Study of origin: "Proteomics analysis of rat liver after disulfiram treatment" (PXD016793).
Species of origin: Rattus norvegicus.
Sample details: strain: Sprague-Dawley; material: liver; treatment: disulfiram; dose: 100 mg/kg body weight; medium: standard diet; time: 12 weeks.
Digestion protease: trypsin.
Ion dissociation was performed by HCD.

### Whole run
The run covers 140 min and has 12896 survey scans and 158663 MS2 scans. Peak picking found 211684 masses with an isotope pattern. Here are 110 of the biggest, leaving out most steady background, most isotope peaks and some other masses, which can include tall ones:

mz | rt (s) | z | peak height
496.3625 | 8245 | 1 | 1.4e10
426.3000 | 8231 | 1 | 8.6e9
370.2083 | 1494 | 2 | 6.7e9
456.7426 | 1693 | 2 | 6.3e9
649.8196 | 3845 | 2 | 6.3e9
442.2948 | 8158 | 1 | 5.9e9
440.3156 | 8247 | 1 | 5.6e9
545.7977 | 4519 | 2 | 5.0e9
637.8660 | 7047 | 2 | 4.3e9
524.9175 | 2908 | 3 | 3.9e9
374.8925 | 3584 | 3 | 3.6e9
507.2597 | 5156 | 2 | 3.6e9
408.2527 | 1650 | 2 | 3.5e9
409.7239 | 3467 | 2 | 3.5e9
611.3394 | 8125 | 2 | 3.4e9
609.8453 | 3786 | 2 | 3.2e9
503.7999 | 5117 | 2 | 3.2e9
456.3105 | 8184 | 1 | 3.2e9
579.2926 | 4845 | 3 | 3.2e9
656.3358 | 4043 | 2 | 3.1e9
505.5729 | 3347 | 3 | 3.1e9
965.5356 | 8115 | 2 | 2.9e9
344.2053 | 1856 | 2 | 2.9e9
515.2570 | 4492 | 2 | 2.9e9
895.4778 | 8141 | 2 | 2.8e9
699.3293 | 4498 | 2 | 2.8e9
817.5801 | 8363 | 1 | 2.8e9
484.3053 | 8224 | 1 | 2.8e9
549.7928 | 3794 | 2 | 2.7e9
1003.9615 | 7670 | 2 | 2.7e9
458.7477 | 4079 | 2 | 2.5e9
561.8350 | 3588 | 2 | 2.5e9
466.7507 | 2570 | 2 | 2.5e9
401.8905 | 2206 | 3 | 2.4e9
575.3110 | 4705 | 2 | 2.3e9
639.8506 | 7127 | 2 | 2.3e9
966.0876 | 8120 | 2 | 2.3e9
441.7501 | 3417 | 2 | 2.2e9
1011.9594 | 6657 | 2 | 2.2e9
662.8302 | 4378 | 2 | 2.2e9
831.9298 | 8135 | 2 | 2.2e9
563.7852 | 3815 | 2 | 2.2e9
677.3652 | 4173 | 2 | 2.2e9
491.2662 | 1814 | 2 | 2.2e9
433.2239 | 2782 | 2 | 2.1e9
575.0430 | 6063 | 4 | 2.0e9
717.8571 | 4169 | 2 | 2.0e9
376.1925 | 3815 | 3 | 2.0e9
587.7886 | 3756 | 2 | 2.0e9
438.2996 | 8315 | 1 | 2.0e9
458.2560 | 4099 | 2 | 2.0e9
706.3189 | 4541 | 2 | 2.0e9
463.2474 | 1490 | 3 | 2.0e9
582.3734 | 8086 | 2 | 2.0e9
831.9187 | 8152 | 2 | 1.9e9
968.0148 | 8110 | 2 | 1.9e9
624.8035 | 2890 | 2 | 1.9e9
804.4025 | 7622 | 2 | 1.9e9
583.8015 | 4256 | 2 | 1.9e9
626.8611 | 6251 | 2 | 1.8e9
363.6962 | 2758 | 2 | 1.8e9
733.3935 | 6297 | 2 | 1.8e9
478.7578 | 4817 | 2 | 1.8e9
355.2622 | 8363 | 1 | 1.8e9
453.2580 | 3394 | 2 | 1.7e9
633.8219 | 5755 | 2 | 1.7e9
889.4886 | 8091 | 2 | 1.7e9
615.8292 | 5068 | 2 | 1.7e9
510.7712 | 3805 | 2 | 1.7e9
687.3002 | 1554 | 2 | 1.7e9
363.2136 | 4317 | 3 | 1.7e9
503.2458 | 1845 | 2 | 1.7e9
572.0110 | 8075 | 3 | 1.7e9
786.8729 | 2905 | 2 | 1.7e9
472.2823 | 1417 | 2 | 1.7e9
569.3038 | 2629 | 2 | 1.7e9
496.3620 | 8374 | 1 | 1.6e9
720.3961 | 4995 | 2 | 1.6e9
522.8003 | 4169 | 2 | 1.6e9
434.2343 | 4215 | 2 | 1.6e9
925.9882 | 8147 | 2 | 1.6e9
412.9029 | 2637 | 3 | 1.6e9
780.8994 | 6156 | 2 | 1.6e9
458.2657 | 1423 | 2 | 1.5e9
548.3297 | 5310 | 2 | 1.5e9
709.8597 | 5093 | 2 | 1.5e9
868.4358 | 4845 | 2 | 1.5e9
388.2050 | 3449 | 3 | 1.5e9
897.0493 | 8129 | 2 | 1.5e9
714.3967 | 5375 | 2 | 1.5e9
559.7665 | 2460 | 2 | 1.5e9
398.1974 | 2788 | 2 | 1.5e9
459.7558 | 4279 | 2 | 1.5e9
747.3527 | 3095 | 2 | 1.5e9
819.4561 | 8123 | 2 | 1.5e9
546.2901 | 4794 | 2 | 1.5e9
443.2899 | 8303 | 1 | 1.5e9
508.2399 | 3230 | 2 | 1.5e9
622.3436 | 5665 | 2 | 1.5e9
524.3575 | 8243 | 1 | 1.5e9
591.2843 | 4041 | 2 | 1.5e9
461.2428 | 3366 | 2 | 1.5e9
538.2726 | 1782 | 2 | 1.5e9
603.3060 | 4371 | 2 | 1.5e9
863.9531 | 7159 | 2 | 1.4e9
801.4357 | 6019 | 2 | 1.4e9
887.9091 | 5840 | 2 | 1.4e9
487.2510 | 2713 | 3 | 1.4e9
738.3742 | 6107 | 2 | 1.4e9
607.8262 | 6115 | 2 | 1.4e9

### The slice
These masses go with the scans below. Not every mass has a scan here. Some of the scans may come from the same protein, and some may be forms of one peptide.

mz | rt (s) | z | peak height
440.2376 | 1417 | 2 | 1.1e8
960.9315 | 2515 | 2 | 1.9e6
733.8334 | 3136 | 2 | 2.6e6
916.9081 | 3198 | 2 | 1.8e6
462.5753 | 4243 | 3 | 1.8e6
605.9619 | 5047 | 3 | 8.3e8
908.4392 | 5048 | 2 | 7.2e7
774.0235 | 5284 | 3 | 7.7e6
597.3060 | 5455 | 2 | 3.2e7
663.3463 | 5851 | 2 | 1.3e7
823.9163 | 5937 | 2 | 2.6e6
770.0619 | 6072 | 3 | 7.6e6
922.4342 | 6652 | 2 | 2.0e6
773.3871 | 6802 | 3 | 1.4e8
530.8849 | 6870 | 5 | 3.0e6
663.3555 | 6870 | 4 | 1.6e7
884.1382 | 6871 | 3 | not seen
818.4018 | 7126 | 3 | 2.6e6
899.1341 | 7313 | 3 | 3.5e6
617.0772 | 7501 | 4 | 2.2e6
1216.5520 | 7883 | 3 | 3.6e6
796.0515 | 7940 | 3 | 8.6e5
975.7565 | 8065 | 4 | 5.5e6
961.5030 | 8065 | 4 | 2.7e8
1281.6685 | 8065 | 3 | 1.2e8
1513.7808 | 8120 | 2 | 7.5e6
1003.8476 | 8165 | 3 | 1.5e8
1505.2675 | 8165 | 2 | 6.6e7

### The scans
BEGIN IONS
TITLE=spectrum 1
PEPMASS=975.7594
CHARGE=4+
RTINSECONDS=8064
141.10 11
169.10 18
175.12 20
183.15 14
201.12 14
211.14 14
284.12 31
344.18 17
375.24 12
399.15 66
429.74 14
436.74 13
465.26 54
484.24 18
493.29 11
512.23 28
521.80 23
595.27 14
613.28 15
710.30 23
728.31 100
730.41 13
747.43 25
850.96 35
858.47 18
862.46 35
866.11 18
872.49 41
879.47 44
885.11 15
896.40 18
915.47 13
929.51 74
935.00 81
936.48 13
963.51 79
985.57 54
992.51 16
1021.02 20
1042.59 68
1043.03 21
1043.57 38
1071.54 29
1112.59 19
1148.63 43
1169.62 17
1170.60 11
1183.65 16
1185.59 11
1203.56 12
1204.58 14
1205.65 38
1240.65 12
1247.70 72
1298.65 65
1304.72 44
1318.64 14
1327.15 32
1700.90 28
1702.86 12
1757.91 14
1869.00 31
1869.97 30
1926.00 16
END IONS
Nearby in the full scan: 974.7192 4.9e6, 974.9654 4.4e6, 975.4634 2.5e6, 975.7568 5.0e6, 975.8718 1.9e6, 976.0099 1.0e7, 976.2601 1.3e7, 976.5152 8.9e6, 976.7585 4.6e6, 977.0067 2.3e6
What it could be:
  K[Carbamidomethyl]GSITSVQAIYVPADDLTDPAPATTFAHLDATTVLSR - 35%
Source protein: ATP synthase F(1) complex catalytic subunit beta, mitochondrial (Atp5f1b, P10719), if the peptide is right
Fragment ions:
ion	m/z
y1	175.12
y3	375.24
y7	747.43
y8	862.46
y11	1183.65
y16	1700.90
y16²⁺	850.96
y18	1869.00
y18²⁺	935.00
y19²⁺	992.51
y20²⁺	1043.03
y25²⁺	1298.65
y25³⁺	866.11
b7	730.41
b8	858.47
b8²⁺	429.74
b9	929.51
b9²⁺	465.26
b10	1042.59
b10²⁺	521.80
b11	1205.65
b12	1304.72
b16	1702.86
internal PA-CO	141.10
internal PA	169.10
internal SI	201.12
internal PAD	284.12
internal PADD	399.15
internal PADDL	512.23

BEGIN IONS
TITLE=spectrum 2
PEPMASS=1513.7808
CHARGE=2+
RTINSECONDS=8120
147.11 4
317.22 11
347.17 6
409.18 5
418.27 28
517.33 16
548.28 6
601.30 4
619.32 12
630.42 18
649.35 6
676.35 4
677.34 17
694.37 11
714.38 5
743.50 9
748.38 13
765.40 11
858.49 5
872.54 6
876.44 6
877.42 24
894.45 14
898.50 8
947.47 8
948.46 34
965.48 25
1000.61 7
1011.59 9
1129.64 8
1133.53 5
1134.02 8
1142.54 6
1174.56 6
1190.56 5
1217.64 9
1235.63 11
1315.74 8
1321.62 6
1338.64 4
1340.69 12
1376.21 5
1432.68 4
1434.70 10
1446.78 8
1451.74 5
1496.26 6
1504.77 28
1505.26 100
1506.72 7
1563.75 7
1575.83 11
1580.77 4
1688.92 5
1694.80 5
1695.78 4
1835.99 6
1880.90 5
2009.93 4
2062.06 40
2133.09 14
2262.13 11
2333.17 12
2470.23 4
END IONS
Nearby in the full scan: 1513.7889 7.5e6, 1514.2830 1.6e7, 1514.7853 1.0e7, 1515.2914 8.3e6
What it could be:
  QFAPIHAEAPEFIEMSVEQEILVTGIK - 99%
Source protein: ATP synthase F(1) complex catalytic subunit beta, mitochondrial (Atp5f1b, P10719)
Fragment ions:
ion	m/z
y1	147.11
y3	317.22
y4	418.27
y5	517.33
y6	630.42
y7	743.50
y8	872.54
y9	1000.61
y10	1129.64
y12	1315.74
y13	1446.78
y14	1575.83
y15	1688.92
y16	1835.99
y18	2062.06
y19	2133.09
y20	2262.13
y21	2333.17
y22	2470.23
y22²⁺	1235.63
y24²⁺	1340.69
y25²⁺	1376.21
b3	347.17
b6	694.37
b7	765.40
b8	894.45
b9	965.48
b12	1338.64
b13	1451.74
b14	1580.77
b20²⁺	1142.54
b6-H2O	676.35
b6-NH3	677.34
b7-NH3	748.38
b8-H2O	876.44
b8-NH3	877.42
b9-H2O	947.47
b9-NH3	948.46
b11-NH3	1174.56
b12-NH3	1321.62
b13-NH3	1434.70
b14-NH3	1563.75
b15-NH3	1694.80
b17-NH3	1880.90
b18-NH3	2009.93
b20-H2O²⁺	1133.53
b20-NH3²⁺	1134.02
b21-NH3²⁺	1190.56
precursor-H2O²⁺	1504.77
precursor-NH3²⁺	1505.26
internal HAEA	409.18
internal PIHAE	548.28
internal PIHAEA	619.32

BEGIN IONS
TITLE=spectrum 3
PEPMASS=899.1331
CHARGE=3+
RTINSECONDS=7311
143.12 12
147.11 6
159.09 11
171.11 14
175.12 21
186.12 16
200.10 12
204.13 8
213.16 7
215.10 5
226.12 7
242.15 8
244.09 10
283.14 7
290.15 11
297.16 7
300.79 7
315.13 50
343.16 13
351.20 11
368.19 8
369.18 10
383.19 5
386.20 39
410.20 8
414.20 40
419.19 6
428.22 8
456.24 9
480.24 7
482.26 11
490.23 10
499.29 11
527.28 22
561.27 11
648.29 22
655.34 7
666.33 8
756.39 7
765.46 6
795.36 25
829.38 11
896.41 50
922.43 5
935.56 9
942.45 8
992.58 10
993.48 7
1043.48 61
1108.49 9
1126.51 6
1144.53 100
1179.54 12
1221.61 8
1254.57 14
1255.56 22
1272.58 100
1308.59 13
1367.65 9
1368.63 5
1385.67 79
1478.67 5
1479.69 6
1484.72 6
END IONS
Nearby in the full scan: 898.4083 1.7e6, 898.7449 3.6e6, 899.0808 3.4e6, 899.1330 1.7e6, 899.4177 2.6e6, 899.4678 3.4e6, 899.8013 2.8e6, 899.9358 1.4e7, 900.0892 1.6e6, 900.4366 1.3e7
What it could be:
  AVGKPAQLGLGPQGLEADAQQWEFGK - 99%
Source protein: Tankyrase 1 binding protein 1 (Tnks1bp1, D3ZF26)
Fragment ions:
ion	m/z
y1	147.11
y2	204.13
y3	351.20
y4	480.24
y5	666.33
y7	922.43
y8	993.48
y9	1108.49
y10	1179.54
y11	1308.59
y13	1478.67
b2	171.11
b8	765.46
b10	935.56
b11	992.58
y2-H2O	186.12
y14-NH3²⁺	795.36
a2	143.12
immonium W	159.09
y13 13C	1479.69
Further peaks fit a co-eluting peptide: AGADVLQTFTFSAAEDR [z=2] - y1 175.12, b3 200.10, y2 290.15, b4 315.13, b5 414.20, y3 419.19, b6 527.28, y6 648.29, b7 655.34, b8 756.39, y8 896.41, y9 1043.48, y10 1144.53, y11 1272.58, y12 1385.67, y13 1484.72

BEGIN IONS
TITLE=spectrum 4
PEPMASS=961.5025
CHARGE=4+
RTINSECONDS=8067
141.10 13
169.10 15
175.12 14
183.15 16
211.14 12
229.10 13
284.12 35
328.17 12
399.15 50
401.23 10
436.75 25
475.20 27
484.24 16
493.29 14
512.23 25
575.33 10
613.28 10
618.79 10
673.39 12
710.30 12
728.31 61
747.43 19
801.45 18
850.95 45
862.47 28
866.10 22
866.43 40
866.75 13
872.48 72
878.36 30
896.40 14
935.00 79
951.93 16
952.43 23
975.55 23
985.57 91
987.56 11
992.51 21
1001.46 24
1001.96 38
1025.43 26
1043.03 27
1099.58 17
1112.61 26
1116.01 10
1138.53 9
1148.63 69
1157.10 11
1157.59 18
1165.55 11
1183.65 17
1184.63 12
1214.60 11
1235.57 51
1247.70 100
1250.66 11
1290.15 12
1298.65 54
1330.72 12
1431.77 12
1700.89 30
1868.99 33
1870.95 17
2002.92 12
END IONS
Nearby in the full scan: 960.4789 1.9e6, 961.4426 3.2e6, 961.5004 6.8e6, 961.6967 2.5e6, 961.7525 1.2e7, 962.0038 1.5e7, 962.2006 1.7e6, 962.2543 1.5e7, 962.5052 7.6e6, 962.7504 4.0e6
What it could be:
  KGSITSVQAIYVPADDLTDPAPATTFAHLDATTVLSR - 99%
Source protein: ATP synthase F(1) complex catalytic subunit beta, mitochondrial (Atp5f1b, P10719)
Fragment ions:
ion	m/z
y1	175.12
y7	747.43
y8	862.47
y9	975.55
y10	1112.61
y11	1183.65
y12	1330.72
y13	1431.77
y16	1700.89
y16²⁺	850.95
y18	1868.99
y18²⁺	935.00
y19²⁺	992.51
y20²⁺	1043.03
y21²⁺	1099.58
y22²⁺	1157.10
y23²⁺	1214.60
y25²⁺	1298.65
y25³⁺	866.10
b7	673.39
b8	801.45
b8²⁺	401.23
b9	872.48
b9²⁺	436.75
b10	985.57
b10²⁺	493.29
b11	1148.63
b12	1247.70
y25-NH3²⁺	1290.15
b2-NH3	169.10
internal PAD	284.12
internal PADD	399.15
internal PADDL	512.23
y25³⁺ 13C	866.43

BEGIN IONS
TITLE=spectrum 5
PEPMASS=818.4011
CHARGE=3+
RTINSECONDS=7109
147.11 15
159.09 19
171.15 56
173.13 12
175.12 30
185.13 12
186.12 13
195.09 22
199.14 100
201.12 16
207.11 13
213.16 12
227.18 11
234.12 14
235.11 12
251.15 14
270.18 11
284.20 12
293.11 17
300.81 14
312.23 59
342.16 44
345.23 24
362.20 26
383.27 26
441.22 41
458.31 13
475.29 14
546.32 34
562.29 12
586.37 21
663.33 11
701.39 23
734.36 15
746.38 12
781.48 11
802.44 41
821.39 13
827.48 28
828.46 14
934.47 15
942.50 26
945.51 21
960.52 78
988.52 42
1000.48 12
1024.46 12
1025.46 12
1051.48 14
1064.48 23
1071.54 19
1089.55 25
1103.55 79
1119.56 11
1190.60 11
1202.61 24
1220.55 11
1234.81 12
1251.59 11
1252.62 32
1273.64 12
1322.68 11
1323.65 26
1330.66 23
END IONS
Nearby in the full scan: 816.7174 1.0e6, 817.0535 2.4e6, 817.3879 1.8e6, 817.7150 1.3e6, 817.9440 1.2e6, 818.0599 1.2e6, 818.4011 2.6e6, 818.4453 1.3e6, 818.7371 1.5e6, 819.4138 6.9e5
What it could be:
  GHFVPPGETEAGAVDWTDQLGLR as its M+1 isotope - 99%
Source protein: Tankyrase 1 binding protein 1 (Tnks1bp1, D3ZF26)
Fragment ions:
ion	m/z
y1	175.12
y3	345.23
y4	458.31
y5	586.37
y6	701.39
y7	802.44
y8	988.52
y9	1103.55
y10	1202.61
y11	1273.64
y12	1330.66
b2	195.09
b3	342.16
b4	441.22
b8	821.39
b10	1051.48
internal LGL	284.20
immonium W	159.09

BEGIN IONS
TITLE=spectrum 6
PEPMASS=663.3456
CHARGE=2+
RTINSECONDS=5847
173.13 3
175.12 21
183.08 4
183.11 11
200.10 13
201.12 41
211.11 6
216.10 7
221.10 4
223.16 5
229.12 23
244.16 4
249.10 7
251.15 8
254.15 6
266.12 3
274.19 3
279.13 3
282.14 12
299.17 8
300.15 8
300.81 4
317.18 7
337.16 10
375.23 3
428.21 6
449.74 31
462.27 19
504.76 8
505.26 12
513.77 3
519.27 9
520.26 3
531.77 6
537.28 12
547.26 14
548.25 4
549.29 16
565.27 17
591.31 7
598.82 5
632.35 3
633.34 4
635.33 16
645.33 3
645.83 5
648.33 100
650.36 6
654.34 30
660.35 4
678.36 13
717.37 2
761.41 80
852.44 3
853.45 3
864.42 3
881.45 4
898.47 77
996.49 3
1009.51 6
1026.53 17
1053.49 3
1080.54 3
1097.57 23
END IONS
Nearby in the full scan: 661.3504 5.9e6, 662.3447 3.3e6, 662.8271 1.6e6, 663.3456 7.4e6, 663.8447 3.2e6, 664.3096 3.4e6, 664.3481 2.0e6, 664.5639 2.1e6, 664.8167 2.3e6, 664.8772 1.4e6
What it could be:
  EVAQHLGESTVR - 99%
Source protein: ATP synthase F(1) complex catalytic subunit beta, mitochondrial (Atp5f1b, P10719)
Fragment ions:
ion	m/z
y1	175.12
y2	274.19
y3	375.23
y4	462.27
y5	591.31
y6	648.33
y7	761.41
y8	898.47
y8²⁺	449.74
y9	1026.53
y9²⁺	513.77
y10	1097.57
y10²⁺	549.29
y11²⁺	598.82
b2	229.12
b3	300.15
b4	428.21
b5	565.27
b6	678.36
b8	864.42
y8-NH3	881.45
y9-NH3	1009.51
y9-H2O²⁺	504.76
y9-NH3²⁺	505.26
y10-NH3	1080.54
b2-H2O	211.11
b3-H2O	282.14
b5-H2O	547.26
b6-H2O	660.35
b7-H2O	717.37
a2	201.12
a5	537.28
a6	650.36
precursor-H2O²⁺	654.34
internal AQ	200.10
internal HL-CO	223.16
internal HL	251.15
internal QH	266.12
internal VAQ	299.17
internal AQH	337.16

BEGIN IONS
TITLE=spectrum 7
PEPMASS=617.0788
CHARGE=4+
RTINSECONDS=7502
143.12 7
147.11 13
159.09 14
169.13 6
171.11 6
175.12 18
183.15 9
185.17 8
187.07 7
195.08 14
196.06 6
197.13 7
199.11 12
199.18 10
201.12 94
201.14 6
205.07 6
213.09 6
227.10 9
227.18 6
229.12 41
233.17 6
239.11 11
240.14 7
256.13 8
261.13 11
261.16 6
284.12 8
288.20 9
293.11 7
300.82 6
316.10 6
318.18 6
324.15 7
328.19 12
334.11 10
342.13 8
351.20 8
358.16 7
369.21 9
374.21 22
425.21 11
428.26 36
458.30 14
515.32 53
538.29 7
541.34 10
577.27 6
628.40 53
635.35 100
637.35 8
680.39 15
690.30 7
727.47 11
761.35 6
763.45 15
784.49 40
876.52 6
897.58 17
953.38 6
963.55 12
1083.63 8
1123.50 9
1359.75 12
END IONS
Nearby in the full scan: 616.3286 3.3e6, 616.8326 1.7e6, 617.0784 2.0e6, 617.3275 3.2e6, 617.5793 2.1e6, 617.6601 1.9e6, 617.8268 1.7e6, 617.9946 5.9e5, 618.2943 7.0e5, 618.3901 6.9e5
What it could be:
  NPEDLIWHTPEGISIKPLYSR - 90%
Source protein: Methylmalonyl-CoA mutase, mitochondrial (Mmut, D3ZKG1)
Fragment ions:
ion	m/z
y1	175.12
y3	425.21
y4	538.29
y5	635.35
y5²⁺	318.18
y6	763.45
y7	876.52
y8	963.55
y12	1359.75
y12²⁺	680.39
b2-NH3	195.08
internal PEG	284.12
internal PED	342.13
internal EDL	358.16
immonium W	159.09

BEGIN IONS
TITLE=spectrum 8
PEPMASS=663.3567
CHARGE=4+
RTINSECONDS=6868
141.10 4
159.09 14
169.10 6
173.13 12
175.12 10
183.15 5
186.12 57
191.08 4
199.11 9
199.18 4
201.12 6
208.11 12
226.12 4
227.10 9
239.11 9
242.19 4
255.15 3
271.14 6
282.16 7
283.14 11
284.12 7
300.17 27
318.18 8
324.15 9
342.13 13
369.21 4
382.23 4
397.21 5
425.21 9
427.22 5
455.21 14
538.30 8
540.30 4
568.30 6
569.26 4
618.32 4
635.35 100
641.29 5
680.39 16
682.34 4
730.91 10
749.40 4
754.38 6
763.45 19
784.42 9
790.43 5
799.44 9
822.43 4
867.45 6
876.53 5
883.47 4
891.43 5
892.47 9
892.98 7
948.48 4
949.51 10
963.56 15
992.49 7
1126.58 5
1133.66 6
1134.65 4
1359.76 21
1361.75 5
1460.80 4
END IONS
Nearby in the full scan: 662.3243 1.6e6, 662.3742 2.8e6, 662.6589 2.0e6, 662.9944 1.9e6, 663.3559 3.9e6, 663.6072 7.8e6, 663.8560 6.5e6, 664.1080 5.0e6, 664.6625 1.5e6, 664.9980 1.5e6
Compared with scan 7, this peptide measures about 185.11 Da heavier. Recurring here: that scan's y4, y5, y5²⁺, y6, y7, y8, y12 and y12²⁺.
What it could be:
  GKNPEDLIWHTPEGISIKPLYSR - 99%
Source protein: Methylmalonyl-CoA mutase, mitochondrial (Mmut, D3ZKG1)
Fragment ions:
ion	m/z
y1	175.12
y3	425.21
y4	538.30
y5	635.35
y5²⁺	318.18
y6	763.45
y6²⁺	382.23
y7	876.53
y8	963.56
y10	1133.66
y12	1359.76
y12²⁺	680.39
y13	1460.80
y13²⁺	730.91
y14²⁺	799.44
y15²⁺	892.47
y20³⁺	784.42
y21³⁺	822.43
b2	186.12
b3	300.17
b6	641.29
b7	754.38
b8	867.45
y5-NH3	618.32
y14-H2O²⁺	790.43
y15-H2O²⁺	883.47
b2-NH3	169.10
b3-H2O	282.16
b3-NH3	283.14
internal IS-CO	173.13
internal TP	199.11
internal IS	201.12
internal PE	227.10
internal HT	239.11
internal IK	242.19
internal PEG	284.12
internal PED	342.13
internal PEGI	397.21
internal PEDL	455.21
internal PEDLI	568.30
immonium W	159.09

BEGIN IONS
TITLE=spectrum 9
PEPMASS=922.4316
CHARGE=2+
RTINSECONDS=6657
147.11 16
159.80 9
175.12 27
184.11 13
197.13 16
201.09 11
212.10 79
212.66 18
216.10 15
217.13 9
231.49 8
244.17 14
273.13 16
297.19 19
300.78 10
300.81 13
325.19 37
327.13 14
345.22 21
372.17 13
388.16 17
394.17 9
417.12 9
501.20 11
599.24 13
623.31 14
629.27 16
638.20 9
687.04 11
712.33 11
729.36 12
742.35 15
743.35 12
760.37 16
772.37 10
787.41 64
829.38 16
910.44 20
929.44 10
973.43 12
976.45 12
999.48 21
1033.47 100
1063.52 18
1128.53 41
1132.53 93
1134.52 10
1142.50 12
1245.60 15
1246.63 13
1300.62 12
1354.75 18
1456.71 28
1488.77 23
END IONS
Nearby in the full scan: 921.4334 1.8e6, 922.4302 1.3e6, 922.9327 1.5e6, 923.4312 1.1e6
What it could be:
  [Formyl]-IMDPNIVGSEHYDVAR - 85%
Source protein: ATP synthase F(1) complex catalytic subunit beta, mitochondrial (Atp5f1b, P10719)
Fragment ions:
ion	m/z
y1	175.12
y3	345.22
y5	623.31
y6	760.37
y8	976.45
y9	1033.47
y10	1132.53
y13	1456.71
b2	273.13
b3	388.16
b5	599.24
b6	712.33
y6-H2O	742.35
y6-NH3	743.35
internal PNI	325.19
internal DPN	327.13

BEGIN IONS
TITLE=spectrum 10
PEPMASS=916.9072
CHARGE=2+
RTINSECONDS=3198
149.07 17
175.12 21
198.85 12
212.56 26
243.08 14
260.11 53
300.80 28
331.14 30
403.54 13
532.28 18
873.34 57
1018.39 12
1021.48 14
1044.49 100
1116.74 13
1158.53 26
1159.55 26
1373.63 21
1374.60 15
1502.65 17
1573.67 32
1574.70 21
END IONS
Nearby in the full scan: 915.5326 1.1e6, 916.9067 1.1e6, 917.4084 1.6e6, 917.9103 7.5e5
What it could be:
  MQAESQNPTNAELEDR - 90%
Source protein: Tankyrase 1 binding protein 1 (Tnks1bp1, D3ZF26)
Fragment ions:
ion	m/z
y1	175.12
y4	532.28
y9	1044.49
y10	1158.53
y12	1373.63
y13	1502.65
b2	260.11
b3	331.14
b2-NH3	243.08

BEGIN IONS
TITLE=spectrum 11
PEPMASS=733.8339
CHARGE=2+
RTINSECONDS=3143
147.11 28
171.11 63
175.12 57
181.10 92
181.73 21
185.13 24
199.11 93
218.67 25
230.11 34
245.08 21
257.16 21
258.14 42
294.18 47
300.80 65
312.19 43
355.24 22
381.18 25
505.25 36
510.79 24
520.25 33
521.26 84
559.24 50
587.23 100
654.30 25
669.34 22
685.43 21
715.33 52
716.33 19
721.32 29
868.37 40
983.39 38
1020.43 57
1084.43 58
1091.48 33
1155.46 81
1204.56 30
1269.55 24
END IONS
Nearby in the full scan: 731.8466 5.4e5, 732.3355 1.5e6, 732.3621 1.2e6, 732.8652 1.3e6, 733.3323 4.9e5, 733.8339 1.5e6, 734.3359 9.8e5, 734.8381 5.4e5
What it could be:
  PTLATDM[Oxidation]GTMQER - 85%
  PTLATDMGTM[Oxidation]QER - 10%
The fragments leave the site open.
Source protein: ATP synthase F(1) complex catalytic subunit beta, mitochondrial (Atp5f1b, P10719)
Fragment ions for the first candidate:
ion	m/z
y1	175.12
y6	721.32
y7	868.37
y8	983.39
y9	1084.43
y10	1155.46
b2	199.11
b3	312.19
y9-CH4SO	1020.43
y10-CH4SO	1091.48
y11-CH4SO	1204.56
b2-H2O	181.10
b3-H2O	294.18
a2	171.11
internal LA	185.13

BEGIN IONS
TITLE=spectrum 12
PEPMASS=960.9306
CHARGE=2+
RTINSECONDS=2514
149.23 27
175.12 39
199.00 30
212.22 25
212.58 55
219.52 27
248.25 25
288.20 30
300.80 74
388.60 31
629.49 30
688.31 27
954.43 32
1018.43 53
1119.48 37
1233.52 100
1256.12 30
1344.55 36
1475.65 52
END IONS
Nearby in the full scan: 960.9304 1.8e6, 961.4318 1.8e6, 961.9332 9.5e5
What it could be:
  ASVSTNQNTDENDQELR - 90%
Source protein: Tankyrase 1 binding protein 1 (Tnks1bp1, D3ZF26)
Fragment ions:
ion	m/z
y1	175.12
y2	288.20
y9	1119.48
y10	1233.52
y12	1475.65
b10	1018.43
y11-NH3	1344.55

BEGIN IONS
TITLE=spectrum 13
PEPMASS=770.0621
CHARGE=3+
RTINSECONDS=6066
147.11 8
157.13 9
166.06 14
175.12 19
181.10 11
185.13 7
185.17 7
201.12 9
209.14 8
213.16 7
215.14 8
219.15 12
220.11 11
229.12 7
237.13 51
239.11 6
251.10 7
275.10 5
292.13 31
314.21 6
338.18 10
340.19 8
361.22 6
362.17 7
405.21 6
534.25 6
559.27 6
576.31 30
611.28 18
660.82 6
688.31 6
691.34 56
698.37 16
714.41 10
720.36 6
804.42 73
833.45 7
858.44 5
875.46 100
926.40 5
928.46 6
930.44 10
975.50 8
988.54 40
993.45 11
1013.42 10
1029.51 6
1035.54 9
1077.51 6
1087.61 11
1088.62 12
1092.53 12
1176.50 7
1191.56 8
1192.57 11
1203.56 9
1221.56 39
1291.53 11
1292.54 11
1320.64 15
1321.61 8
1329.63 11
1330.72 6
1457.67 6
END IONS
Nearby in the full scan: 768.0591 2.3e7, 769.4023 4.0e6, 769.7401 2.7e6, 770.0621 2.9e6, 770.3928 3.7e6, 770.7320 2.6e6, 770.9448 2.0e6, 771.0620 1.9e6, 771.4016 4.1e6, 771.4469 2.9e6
What it could be:
  YQLEKEDSVEVLAIDNTSVR - 99%
Source protein: Methylmalonyl-CoA mutase, mitochondrial (Mmut, D3ZKG1)
Fragment ions:
ion	m/z
y1	175.12
y3	361.22
y5	576.31
y6	691.34
y7	804.42
y8	875.46
y9	988.54
y10	1087.61
b2	292.13
b3	405.21
b4	534.25
b8	993.45
b9	1092.53
b10	1221.56
b10²⁺	611.28
b11	1320.64
b11²⁺	660.82
y8-NH3	858.44
b2-NH3	275.10
b10-H2O	1203.56
internal LA-CO	157.13
internal LA	185.13
internal VL-CO	185.17
internal VE-CO	201.12
internal VL	213.16
internal VE	229.12
y10 13C	1088.62

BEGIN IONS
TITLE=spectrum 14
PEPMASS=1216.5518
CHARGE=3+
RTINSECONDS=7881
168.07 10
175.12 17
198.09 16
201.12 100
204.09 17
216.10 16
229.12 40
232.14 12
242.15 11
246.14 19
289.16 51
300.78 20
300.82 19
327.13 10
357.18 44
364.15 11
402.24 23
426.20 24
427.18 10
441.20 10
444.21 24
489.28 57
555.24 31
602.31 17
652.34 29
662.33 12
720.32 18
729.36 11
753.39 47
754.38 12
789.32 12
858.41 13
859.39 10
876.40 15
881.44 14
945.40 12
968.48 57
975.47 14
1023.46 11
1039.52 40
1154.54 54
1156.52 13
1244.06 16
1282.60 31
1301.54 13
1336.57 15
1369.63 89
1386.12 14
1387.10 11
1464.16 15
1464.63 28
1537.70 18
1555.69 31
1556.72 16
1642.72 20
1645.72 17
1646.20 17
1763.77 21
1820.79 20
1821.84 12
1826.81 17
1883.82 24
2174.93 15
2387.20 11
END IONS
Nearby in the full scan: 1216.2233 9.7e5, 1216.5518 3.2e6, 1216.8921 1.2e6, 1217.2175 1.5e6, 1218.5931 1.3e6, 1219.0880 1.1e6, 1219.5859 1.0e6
What it could be:
  DLQSEFGVVADSHSSGFGPSSWSQDASQTYSLGGR as its M+1 isotope - 99%
Source protein: Tankyrase 1 binding protein 1 (Tnks1bp1, D3ZF26)
Fragment ions:
ion	m/z
y1	175.12
y2	232.14
y3	289.16
y4	402.24
y5	489.28
y6	652.34
y7	753.39
y8	881.44
y9	968.48
y10	1039.52
y11	1154.54
y12	1282.60
y13	1369.63
y14	1555.69
y15	1642.72
y17	1826.81
y18	1883.82
y26²⁺	1336.57
y27²⁺	1386.12
y29²⁺	1464.16
y30²⁺	1537.70
y32²⁺	1645.72
b2	229.12
b3	357.18
b4	444.21
b6	720.32
b8	876.40
b9	975.47
b17	1763.77
b18	1820.79
b4-H2O	426.20
b4-NH3	427.18
b5-H2O	555.24
b8-H2O	858.41
b8-NH3	859.39
a2	201.12
internal QS-H2O	198.09
internal QS	216.10
internal LQ	242.15
internal SEF	364.15

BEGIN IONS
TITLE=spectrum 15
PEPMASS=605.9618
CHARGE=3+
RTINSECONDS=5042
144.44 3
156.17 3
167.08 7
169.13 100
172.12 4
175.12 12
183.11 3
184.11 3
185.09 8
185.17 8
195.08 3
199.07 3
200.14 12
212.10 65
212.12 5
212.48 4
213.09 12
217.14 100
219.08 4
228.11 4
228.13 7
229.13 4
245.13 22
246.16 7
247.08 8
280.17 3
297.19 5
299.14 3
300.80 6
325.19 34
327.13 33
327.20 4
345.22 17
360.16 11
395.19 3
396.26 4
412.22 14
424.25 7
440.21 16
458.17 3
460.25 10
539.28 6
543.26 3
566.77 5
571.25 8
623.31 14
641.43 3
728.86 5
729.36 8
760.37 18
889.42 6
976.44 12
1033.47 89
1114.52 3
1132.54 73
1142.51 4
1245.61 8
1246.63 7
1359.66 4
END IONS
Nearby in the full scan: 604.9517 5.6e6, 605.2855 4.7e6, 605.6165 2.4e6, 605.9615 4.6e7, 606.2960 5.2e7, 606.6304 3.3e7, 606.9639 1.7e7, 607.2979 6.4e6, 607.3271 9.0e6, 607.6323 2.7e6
Compared with scan 9, the neutral mass is about 27.99 Da lighter. The peaks in common include scan 9's y1, y3, y5, y6, y8, y9 and y10. Shifted by that mass: scan 9's b5 to 571.25.
What it could be:
  IMDPNIVGSEHYDVAR - 99%
Source protein: ATP synthase F(1) complex catalytic subunit beta, mitochondrial (Atp5f1b, P10719)
Fragment ions:
ion	m/z
y1	175.12
y2	246.16
y3	345.22
y4	460.25
y5	623.31
y6	760.37
y7	889.42
y8	976.44
y9	1033.47
y10	1132.54
y10²⁺	566.77
y11	1245.61
y12	1359.66
y13²⁺	728.86
b2	245.13
b3	360.16
b5	571.25
y2-NH3	229.13
y10-H2O	1114.52
a2	217.14
a5	543.26
internal PN-CO	184.11
internal DP-CO	185.09
internal NI-CO	200.14
internal PN	212.10
internal DP	213.09
internal MD-CO	219.08
internal NI	228.13
internal MD	247.08
internal PNI	325.19
internal DPN	327.13
internal NIV	327.20
internal PNIV	424.25
internal DPNI	440.21
internal MDPN	458.17
y13²⁺ 13C	729.36

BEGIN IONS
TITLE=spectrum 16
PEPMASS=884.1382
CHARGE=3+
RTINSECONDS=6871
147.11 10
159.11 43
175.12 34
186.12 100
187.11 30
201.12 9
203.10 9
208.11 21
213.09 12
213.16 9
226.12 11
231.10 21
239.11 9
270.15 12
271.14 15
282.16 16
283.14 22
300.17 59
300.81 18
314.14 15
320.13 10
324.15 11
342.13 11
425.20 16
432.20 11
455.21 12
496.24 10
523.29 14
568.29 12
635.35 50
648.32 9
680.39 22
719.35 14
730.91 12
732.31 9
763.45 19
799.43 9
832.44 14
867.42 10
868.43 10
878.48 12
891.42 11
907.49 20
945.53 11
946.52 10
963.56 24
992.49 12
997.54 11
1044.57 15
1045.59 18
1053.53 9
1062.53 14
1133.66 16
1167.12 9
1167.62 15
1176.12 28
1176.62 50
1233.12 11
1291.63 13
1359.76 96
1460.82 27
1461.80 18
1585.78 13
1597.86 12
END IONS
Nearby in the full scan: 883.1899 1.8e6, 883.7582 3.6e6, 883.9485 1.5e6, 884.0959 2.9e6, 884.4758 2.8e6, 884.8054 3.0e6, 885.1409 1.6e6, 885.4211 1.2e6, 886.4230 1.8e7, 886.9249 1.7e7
The same neutral mass as scan 8, in a different charge state and at about the same time. Shared peaks include that scan's y6, y8, y10, y12, y12²⁺, y13, y13²⁺ and y14²⁺.
What it could be:
  GKNPEDLIWHTPEGISIKPLYSR - 90%
Source protein: Methylmalonyl-CoA mutase, mitochondrial (Mmut, D3ZKG1)
Fragment ions:
ion	m/z
y1	175.12
y5	635.35
y6	763.45
y8	963.56
y10	1133.66
y12	1359.76
y12²⁺	680.39
y13	1460.82
y13²⁺	730.91
y14	1597.86
y14²⁺	799.43
y20²⁺	1176.12
b2	186.12
b3	300.17
b9	1053.53
b11	1291.63
y8-H2O	945.53
y8-NH3	946.52
y20-H2O²⁺	1167.12
y20-NH3²⁺	1167.62
b3-H2O	282.16
b3-NH3	283.14
precursor-NH3³⁺	878.48
internal IS	201.12
internal HT	239.11
internal PED	342.13
internal WHT	425.20
internal PEDL	455.21
internal PEDLI	568.29
y20²⁺ 13C	1176.62

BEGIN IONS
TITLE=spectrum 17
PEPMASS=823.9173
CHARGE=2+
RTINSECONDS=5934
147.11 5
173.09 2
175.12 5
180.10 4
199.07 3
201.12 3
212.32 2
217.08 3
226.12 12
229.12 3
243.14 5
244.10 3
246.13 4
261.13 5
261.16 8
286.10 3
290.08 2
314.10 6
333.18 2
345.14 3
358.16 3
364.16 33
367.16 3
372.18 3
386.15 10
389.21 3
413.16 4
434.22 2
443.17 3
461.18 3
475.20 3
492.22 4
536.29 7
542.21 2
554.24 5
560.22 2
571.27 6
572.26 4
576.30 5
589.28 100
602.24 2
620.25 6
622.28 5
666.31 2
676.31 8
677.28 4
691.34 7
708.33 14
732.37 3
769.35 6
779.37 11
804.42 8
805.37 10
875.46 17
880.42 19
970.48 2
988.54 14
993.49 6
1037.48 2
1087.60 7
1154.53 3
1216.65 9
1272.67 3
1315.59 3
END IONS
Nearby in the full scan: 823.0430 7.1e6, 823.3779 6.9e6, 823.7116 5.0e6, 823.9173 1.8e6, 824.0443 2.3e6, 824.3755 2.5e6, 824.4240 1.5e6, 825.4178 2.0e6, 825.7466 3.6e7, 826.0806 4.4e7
Relative to scan 13, the neutral mass is about 661.34 Da lighter. The peaks in common include that scan's y1, y5, y6, y7, y8, y9 and y10. Shifted by that mass: scan 13's b10 to 560.22 (b5 here).
What it could be:
  EDSVEVLAIDNTSVR - 98%
Source protein: Methylmalonyl-CoA mutase, mitochondrial (Mmut, D3ZKG1)
Fragment ions:
ion	m/z
y1	175.12
y5	576.30
y6	691.34
y7	804.42
y8	875.46
y9	988.54
y10	1087.60
y11	1216.65
b5	560.22
b3-H2O	314.10
b4-H2O	413.16
b5-H2O	542.21
a2	217.08

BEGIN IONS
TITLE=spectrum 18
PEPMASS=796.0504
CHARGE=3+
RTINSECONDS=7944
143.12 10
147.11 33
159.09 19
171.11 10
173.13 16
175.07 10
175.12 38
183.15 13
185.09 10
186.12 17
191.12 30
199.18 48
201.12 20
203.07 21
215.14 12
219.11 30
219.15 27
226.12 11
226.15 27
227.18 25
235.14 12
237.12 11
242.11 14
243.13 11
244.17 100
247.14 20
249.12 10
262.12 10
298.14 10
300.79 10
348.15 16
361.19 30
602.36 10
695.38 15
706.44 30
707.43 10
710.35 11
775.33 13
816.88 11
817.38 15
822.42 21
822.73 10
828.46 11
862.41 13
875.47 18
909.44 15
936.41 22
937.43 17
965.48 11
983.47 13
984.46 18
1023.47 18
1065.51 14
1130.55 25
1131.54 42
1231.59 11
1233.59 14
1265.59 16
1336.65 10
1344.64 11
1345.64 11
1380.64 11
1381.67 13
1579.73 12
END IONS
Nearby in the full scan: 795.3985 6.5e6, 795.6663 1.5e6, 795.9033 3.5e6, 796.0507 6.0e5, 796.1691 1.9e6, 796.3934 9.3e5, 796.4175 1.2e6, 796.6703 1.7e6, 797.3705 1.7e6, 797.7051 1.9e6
What it could be:
  DSLGSFSIQDASLQDWEFGKR - 90%
Source protein: Tankyrase 1 binding protein 1 (Tnks1bp1, D3ZF26)
Fragment ions:
ion	m/z
y1	175.12
y6	822.42
y7	937.43
y8	1065.51
y11	1336.65
y13	1579.73
b2	203.07
b3-H2O	298.14
a2	175.07
immonium W	159.09

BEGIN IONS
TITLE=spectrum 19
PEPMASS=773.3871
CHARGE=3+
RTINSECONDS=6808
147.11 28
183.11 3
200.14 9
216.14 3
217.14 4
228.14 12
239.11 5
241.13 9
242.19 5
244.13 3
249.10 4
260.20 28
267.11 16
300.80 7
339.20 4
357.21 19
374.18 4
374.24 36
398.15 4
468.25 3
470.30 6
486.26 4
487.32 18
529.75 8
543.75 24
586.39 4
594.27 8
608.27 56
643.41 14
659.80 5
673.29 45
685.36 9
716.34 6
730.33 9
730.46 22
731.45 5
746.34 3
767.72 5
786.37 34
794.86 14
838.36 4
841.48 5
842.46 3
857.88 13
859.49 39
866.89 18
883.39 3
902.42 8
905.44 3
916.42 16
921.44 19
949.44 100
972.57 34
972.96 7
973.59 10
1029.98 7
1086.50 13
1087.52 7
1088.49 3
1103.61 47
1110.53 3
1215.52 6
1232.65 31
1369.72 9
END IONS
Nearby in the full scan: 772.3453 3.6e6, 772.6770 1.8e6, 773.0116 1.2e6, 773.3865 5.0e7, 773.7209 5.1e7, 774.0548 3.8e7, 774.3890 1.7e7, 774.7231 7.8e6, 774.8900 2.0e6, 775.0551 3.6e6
What it could be:
  TREGNDLYHEMIESGVINLK - 99%
Source protein: ATP synthase F(1) complex catalytic subunit beta, mitochondrial (Atp5f1b, P10719)
Fragment ions:
ion	m/z
y1	147.11
y2	260.20
y3	374.24
y4	487.32
y5	586.39
y6	643.41
y8	859.49
y9	972.57
y10	1103.61
y11	1232.65
y12	1369.72
y12²⁺	685.36
b6	673.29
b7	786.37
b8	949.44
b9	1086.50
b9²⁺	543.75
b10²⁺	608.27
b12²⁺	730.33
b13²⁺	794.86
b15²⁺	866.89
b16²⁺	916.42
b17²⁺	972.96
b18²⁺	1029.98
y2-H2O	242.19
y3-NH3	357.21
y4-NH3	470.30
y8-H2O	841.48
y8-NH3	842.46
b2-NH3	241.13
b15-H2O²⁺	857.88
a8	921.44
precursor-NH3³⁺	767.72
internal IN-CO	200.14
internal IN	228.14
internal HE-CO	239.11
internal SGV	244.13
internal HE-H2O	249.10
internal HE	267.11
internal HEM	398.15

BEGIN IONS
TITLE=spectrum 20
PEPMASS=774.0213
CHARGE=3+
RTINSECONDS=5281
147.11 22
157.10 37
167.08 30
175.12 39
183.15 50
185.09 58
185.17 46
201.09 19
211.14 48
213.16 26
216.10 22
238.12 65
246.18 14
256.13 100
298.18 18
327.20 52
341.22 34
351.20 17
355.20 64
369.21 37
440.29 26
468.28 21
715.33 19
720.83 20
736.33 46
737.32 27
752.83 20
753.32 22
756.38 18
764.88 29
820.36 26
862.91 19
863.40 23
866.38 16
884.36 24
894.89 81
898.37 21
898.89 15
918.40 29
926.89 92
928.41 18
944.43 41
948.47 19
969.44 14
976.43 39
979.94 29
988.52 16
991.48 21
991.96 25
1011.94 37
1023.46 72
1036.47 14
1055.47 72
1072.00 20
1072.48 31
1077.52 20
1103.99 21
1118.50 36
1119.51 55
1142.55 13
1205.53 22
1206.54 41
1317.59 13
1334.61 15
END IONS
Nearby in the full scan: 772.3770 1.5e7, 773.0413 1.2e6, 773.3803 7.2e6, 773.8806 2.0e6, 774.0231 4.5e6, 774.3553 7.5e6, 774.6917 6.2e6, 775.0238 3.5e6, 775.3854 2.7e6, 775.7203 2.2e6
What it could be:
  IPSAVGYQPTLATDMGTM[Oxidation]QER, carrying a potassium ion in place of a proton (+37.956 Da) at an undetermined site - 35%
  IPSAVGYQPTLATDM[Oxidation]GTMQER + a potassium ion in place of a proton (+37.956 Da) (site open) - 5%
The fragments leave the site open.
Source protein: ATP synthase F(1) complex catalytic subunit beta, mitochondrial (Atp5f1b, P10719), if the peptide is right
Fragment ions for the first candidate:
ion	m/z
y1	175.12
y6	737.32
y15²⁺	898.37
y16²⁺	926.89
y17²⁺	976.43
y18²⁺	1011.94
y19²⁺	1055.47
y20²⁺	1103.99
b2	211.14
b3	298.18
b4	369.21
b5	468.28
y15-CH4SO²⁺	866.38
y18-CH4SO²⁺	979.94
y19-CH4SO²⁺	1023.46
b4-H2O	351.20
a2	183.15
a4	341.22
a5	440.29
internal PSA-H2O	238.12
internal PSA	256.13
internal PSAV	355.20

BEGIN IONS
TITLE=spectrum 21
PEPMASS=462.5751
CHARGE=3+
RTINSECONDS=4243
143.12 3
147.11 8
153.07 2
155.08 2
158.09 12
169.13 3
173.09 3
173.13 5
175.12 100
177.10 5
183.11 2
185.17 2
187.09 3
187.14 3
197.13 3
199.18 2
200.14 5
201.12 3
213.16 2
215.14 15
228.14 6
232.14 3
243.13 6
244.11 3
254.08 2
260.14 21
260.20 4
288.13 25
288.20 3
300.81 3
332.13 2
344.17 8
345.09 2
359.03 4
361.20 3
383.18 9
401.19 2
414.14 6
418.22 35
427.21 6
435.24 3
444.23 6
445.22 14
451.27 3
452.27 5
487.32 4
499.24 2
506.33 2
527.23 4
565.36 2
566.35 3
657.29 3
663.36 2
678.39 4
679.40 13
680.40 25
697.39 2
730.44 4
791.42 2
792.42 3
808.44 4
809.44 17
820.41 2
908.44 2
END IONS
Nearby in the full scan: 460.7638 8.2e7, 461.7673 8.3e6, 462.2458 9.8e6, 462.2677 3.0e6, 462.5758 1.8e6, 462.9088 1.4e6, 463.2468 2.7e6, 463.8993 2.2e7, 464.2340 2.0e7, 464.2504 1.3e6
Against scan 19, this peptide measures about 932.44 Da lighter. The peaks in common include that scan's y1, y2 and y4.
What it could be:
  HEM[Oxidation]IESGVINLK - 50%
Source protein: ATP synthase F(1) complex catalytic subunit beta, mitochondrial (Atp5f1b, P10719), if the peptide is right
Fragment ions:
ion	m/z
y1	147.11
y2	260.20
y4	487.32
y7	730.44
b3	414.14
b4	527.23

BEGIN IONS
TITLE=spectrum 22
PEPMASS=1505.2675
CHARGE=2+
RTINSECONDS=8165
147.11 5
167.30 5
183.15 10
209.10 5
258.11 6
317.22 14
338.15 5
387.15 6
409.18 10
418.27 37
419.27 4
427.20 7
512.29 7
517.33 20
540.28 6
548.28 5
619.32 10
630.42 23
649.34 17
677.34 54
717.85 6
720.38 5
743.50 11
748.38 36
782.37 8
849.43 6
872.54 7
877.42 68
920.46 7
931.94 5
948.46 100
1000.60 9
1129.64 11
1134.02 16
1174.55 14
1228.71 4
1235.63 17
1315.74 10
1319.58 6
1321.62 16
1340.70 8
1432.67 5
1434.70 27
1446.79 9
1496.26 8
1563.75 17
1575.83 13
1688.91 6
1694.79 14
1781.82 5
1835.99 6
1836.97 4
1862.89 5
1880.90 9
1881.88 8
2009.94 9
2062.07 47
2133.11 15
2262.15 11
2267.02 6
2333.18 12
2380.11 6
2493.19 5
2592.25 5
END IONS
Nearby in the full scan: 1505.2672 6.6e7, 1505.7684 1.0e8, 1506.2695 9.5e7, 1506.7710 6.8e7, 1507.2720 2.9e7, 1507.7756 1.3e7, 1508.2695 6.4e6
Compared with scan 2, this peptide measures about 17.03 Da lighter. Shared peaks include that scan's y15, y16, y18, y19, y20, y21, y22²⁺ and y24²⁺. Moved by the same mass: scan 2's b6 to 677.34, b7 to 748.38, b8 to 877.42, b9 to 948.46, b12 to 1321.62.
What it could be:
  [Gln->pyro-Glu]-QFAPIHAEAPEFIEMSVEQEILVTGIK - 99%
Source protein: ATP synthase F(1) complex catalytic subunit beta, mitochondrial (Atp5f1b, P10719)
Fragment ions:
ion	m/z
y1	147.11
y3	317.22
y4	418.27
y5	517.33
y6	630.42
y7	743.50
y8	872.54
y9	1000.60
y10	1129.64
y11	1228.71
y12	1315.74
y13	1446.79
y14	1575.83
y15	1688.91
y16	1835.99
y18	2062.07
y19	2133.11
y20	2262.15
y21	2333.18
y22²⁺	1235.63
y24²⁺	1340.70
b4	427.20
b5	540.28
b6	677.34
b7	748.38
b8	877.42
b9	948.46
b11	1174.55
b12	1321.62
b13	1434.70
b13²⁺	717.85
b14	1563.75
b14²⁺	782.37
b15	1694.79
b16	1781.82
b17	1880.90
b18	2009.94
b20	2267.02
b20²⁺	1134.02
b21	2380.11
b22	2493.19
b23	2592.25
b4-H2O	409.18
b17-H2O	1862.89
b17-H2O²⁺	931.94
a5	512.29
a6	649.34
a7	720.38
a8	849.43
a9	920.46
precursor-H2O²⁺	1496.26
internal HA	209.10
internal EQ	258.11
internal HAE	338.15
internal EQE	387.15
internal PIHAE	548.28
internal PIHAEA	619.32

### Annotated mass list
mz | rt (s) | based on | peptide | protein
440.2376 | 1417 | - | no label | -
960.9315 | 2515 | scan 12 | ASVSTNQNTDENDQELR | Tnks1bp1
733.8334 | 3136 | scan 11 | PTLATDM[Oxidation]GTMQER (site uncertain) | Atp5f1b
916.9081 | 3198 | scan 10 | MQAESQNPTNAELEDR | Tnks1bp1
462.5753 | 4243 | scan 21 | HEM[Oxidation]IESGVINLK (uncertain) | Atp5f1b, if the peptide is right
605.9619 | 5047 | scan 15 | IMDPNIVGSEHYDVAR | Atp5f1b
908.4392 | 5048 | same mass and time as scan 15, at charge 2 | IMDPNIVGSEHYDVAR | Atp5f1b
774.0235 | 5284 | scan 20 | IPSAVGYQPTLATDMGTM[Oxidation]QER + a potassium ion in place of a proton (+37.956 Da) (site open) (only a guess) | Atp5f1b, if the peptide is right
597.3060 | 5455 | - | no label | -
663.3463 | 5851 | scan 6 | EVAQHLGESTVR | Atp5f1b
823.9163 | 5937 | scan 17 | EDSVEVLAIDNTSVR | Mmut
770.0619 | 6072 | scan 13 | YQLEKEDSVEVLAIDNTSVR | Mmut
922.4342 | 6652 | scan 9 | [Formyl]-IMDPNIVGSEHYDVAR | Atp5f1b
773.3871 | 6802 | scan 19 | TREGNDLYHEMIESGVINLK | Atp5f1b
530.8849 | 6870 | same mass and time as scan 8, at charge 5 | GKNPEDLIWHTPEGISIKPLYSR | Mmut
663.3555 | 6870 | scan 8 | GKNPEDLIWHTPEGISIKPLYSR | Mmut
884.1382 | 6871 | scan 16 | GKNPEDLIWHTPEGISIKPLYSR | Mmut
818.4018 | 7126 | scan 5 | GHFVPPGETEAGAVDWTDQLGLR as its M+1 isotope | Tnks1bp1
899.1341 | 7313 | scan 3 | AVGKPAQLGLGPQGLEADAQQWEFGK | Tnks1bp1
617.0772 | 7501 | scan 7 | NPEDLIWHTPEGISIKPLYSR | Mmut
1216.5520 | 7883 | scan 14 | DLQSEFGVVADSHSSGFGPSSWSQDASQTYSLGGR as its M+1 isotope | Tnks1bp1
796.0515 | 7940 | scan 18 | DSLGSFSIQDASLQDWEFGKR | Tnks1bp1
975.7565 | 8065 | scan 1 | K[Carbamidomethyl]GSITSVQAIYVPADDLTDPAPATTFAHLDATTVLSR (only a guess) | Atp5f1b, if the peptide is right
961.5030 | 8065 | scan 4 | KGSITSVQAIYVPADDLTDPAPATTFAHLDATTVLSR | Atp5f1b
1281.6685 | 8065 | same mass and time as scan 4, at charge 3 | KGSITSVQAIYVPADDLTDPAPATTFAHLDATTVLSR | Atp5f1b
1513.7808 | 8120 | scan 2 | QFAPIHAEAPEFIEMSVEQEILVTGIK | Atp5f1b
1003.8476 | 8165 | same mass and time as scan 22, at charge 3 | [Gln->pyro-Glu]-QFAPIHAEAPEFIEMSVEQEILVTGIK | Atp5f1b
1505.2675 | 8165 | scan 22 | [Gln->pyro-Glu]-QFAPIHAEAPEFIEMSVEQEILVTGIK | Atp5f1b

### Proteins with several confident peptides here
- Scans 2, 4, 6, 9, 11, 15, 19 and 22: 6 peptides of ATP synthase F(1) complex catalytic subunit beta, mitochondrial (Atp5f1b, P10719). These scans cover residues 98-109, 162-188, 240-259, 333-345, 351-387 and 407-422 of its 529 residues. Scans 1, 20 and 21 may belong here too.
- Scans 3, 5, 10, 12, 14 and 18: 6 peptides of Tankyrase 1 binding protein 1 (Tnks1bp1, D3ZF26). These scans cover residues 722-756, 813-838, 861-898, 1051-1066 and 1133-1155 of its 1705 residues.
- Scans 7, 8, 13, 16 and 17: 4 peptides of Methylmalonyl-CoA mutase, mitochondrial (Mmut, D3ZKG1). These scans cover residues 136-158 and 575-594 of its 833 residues.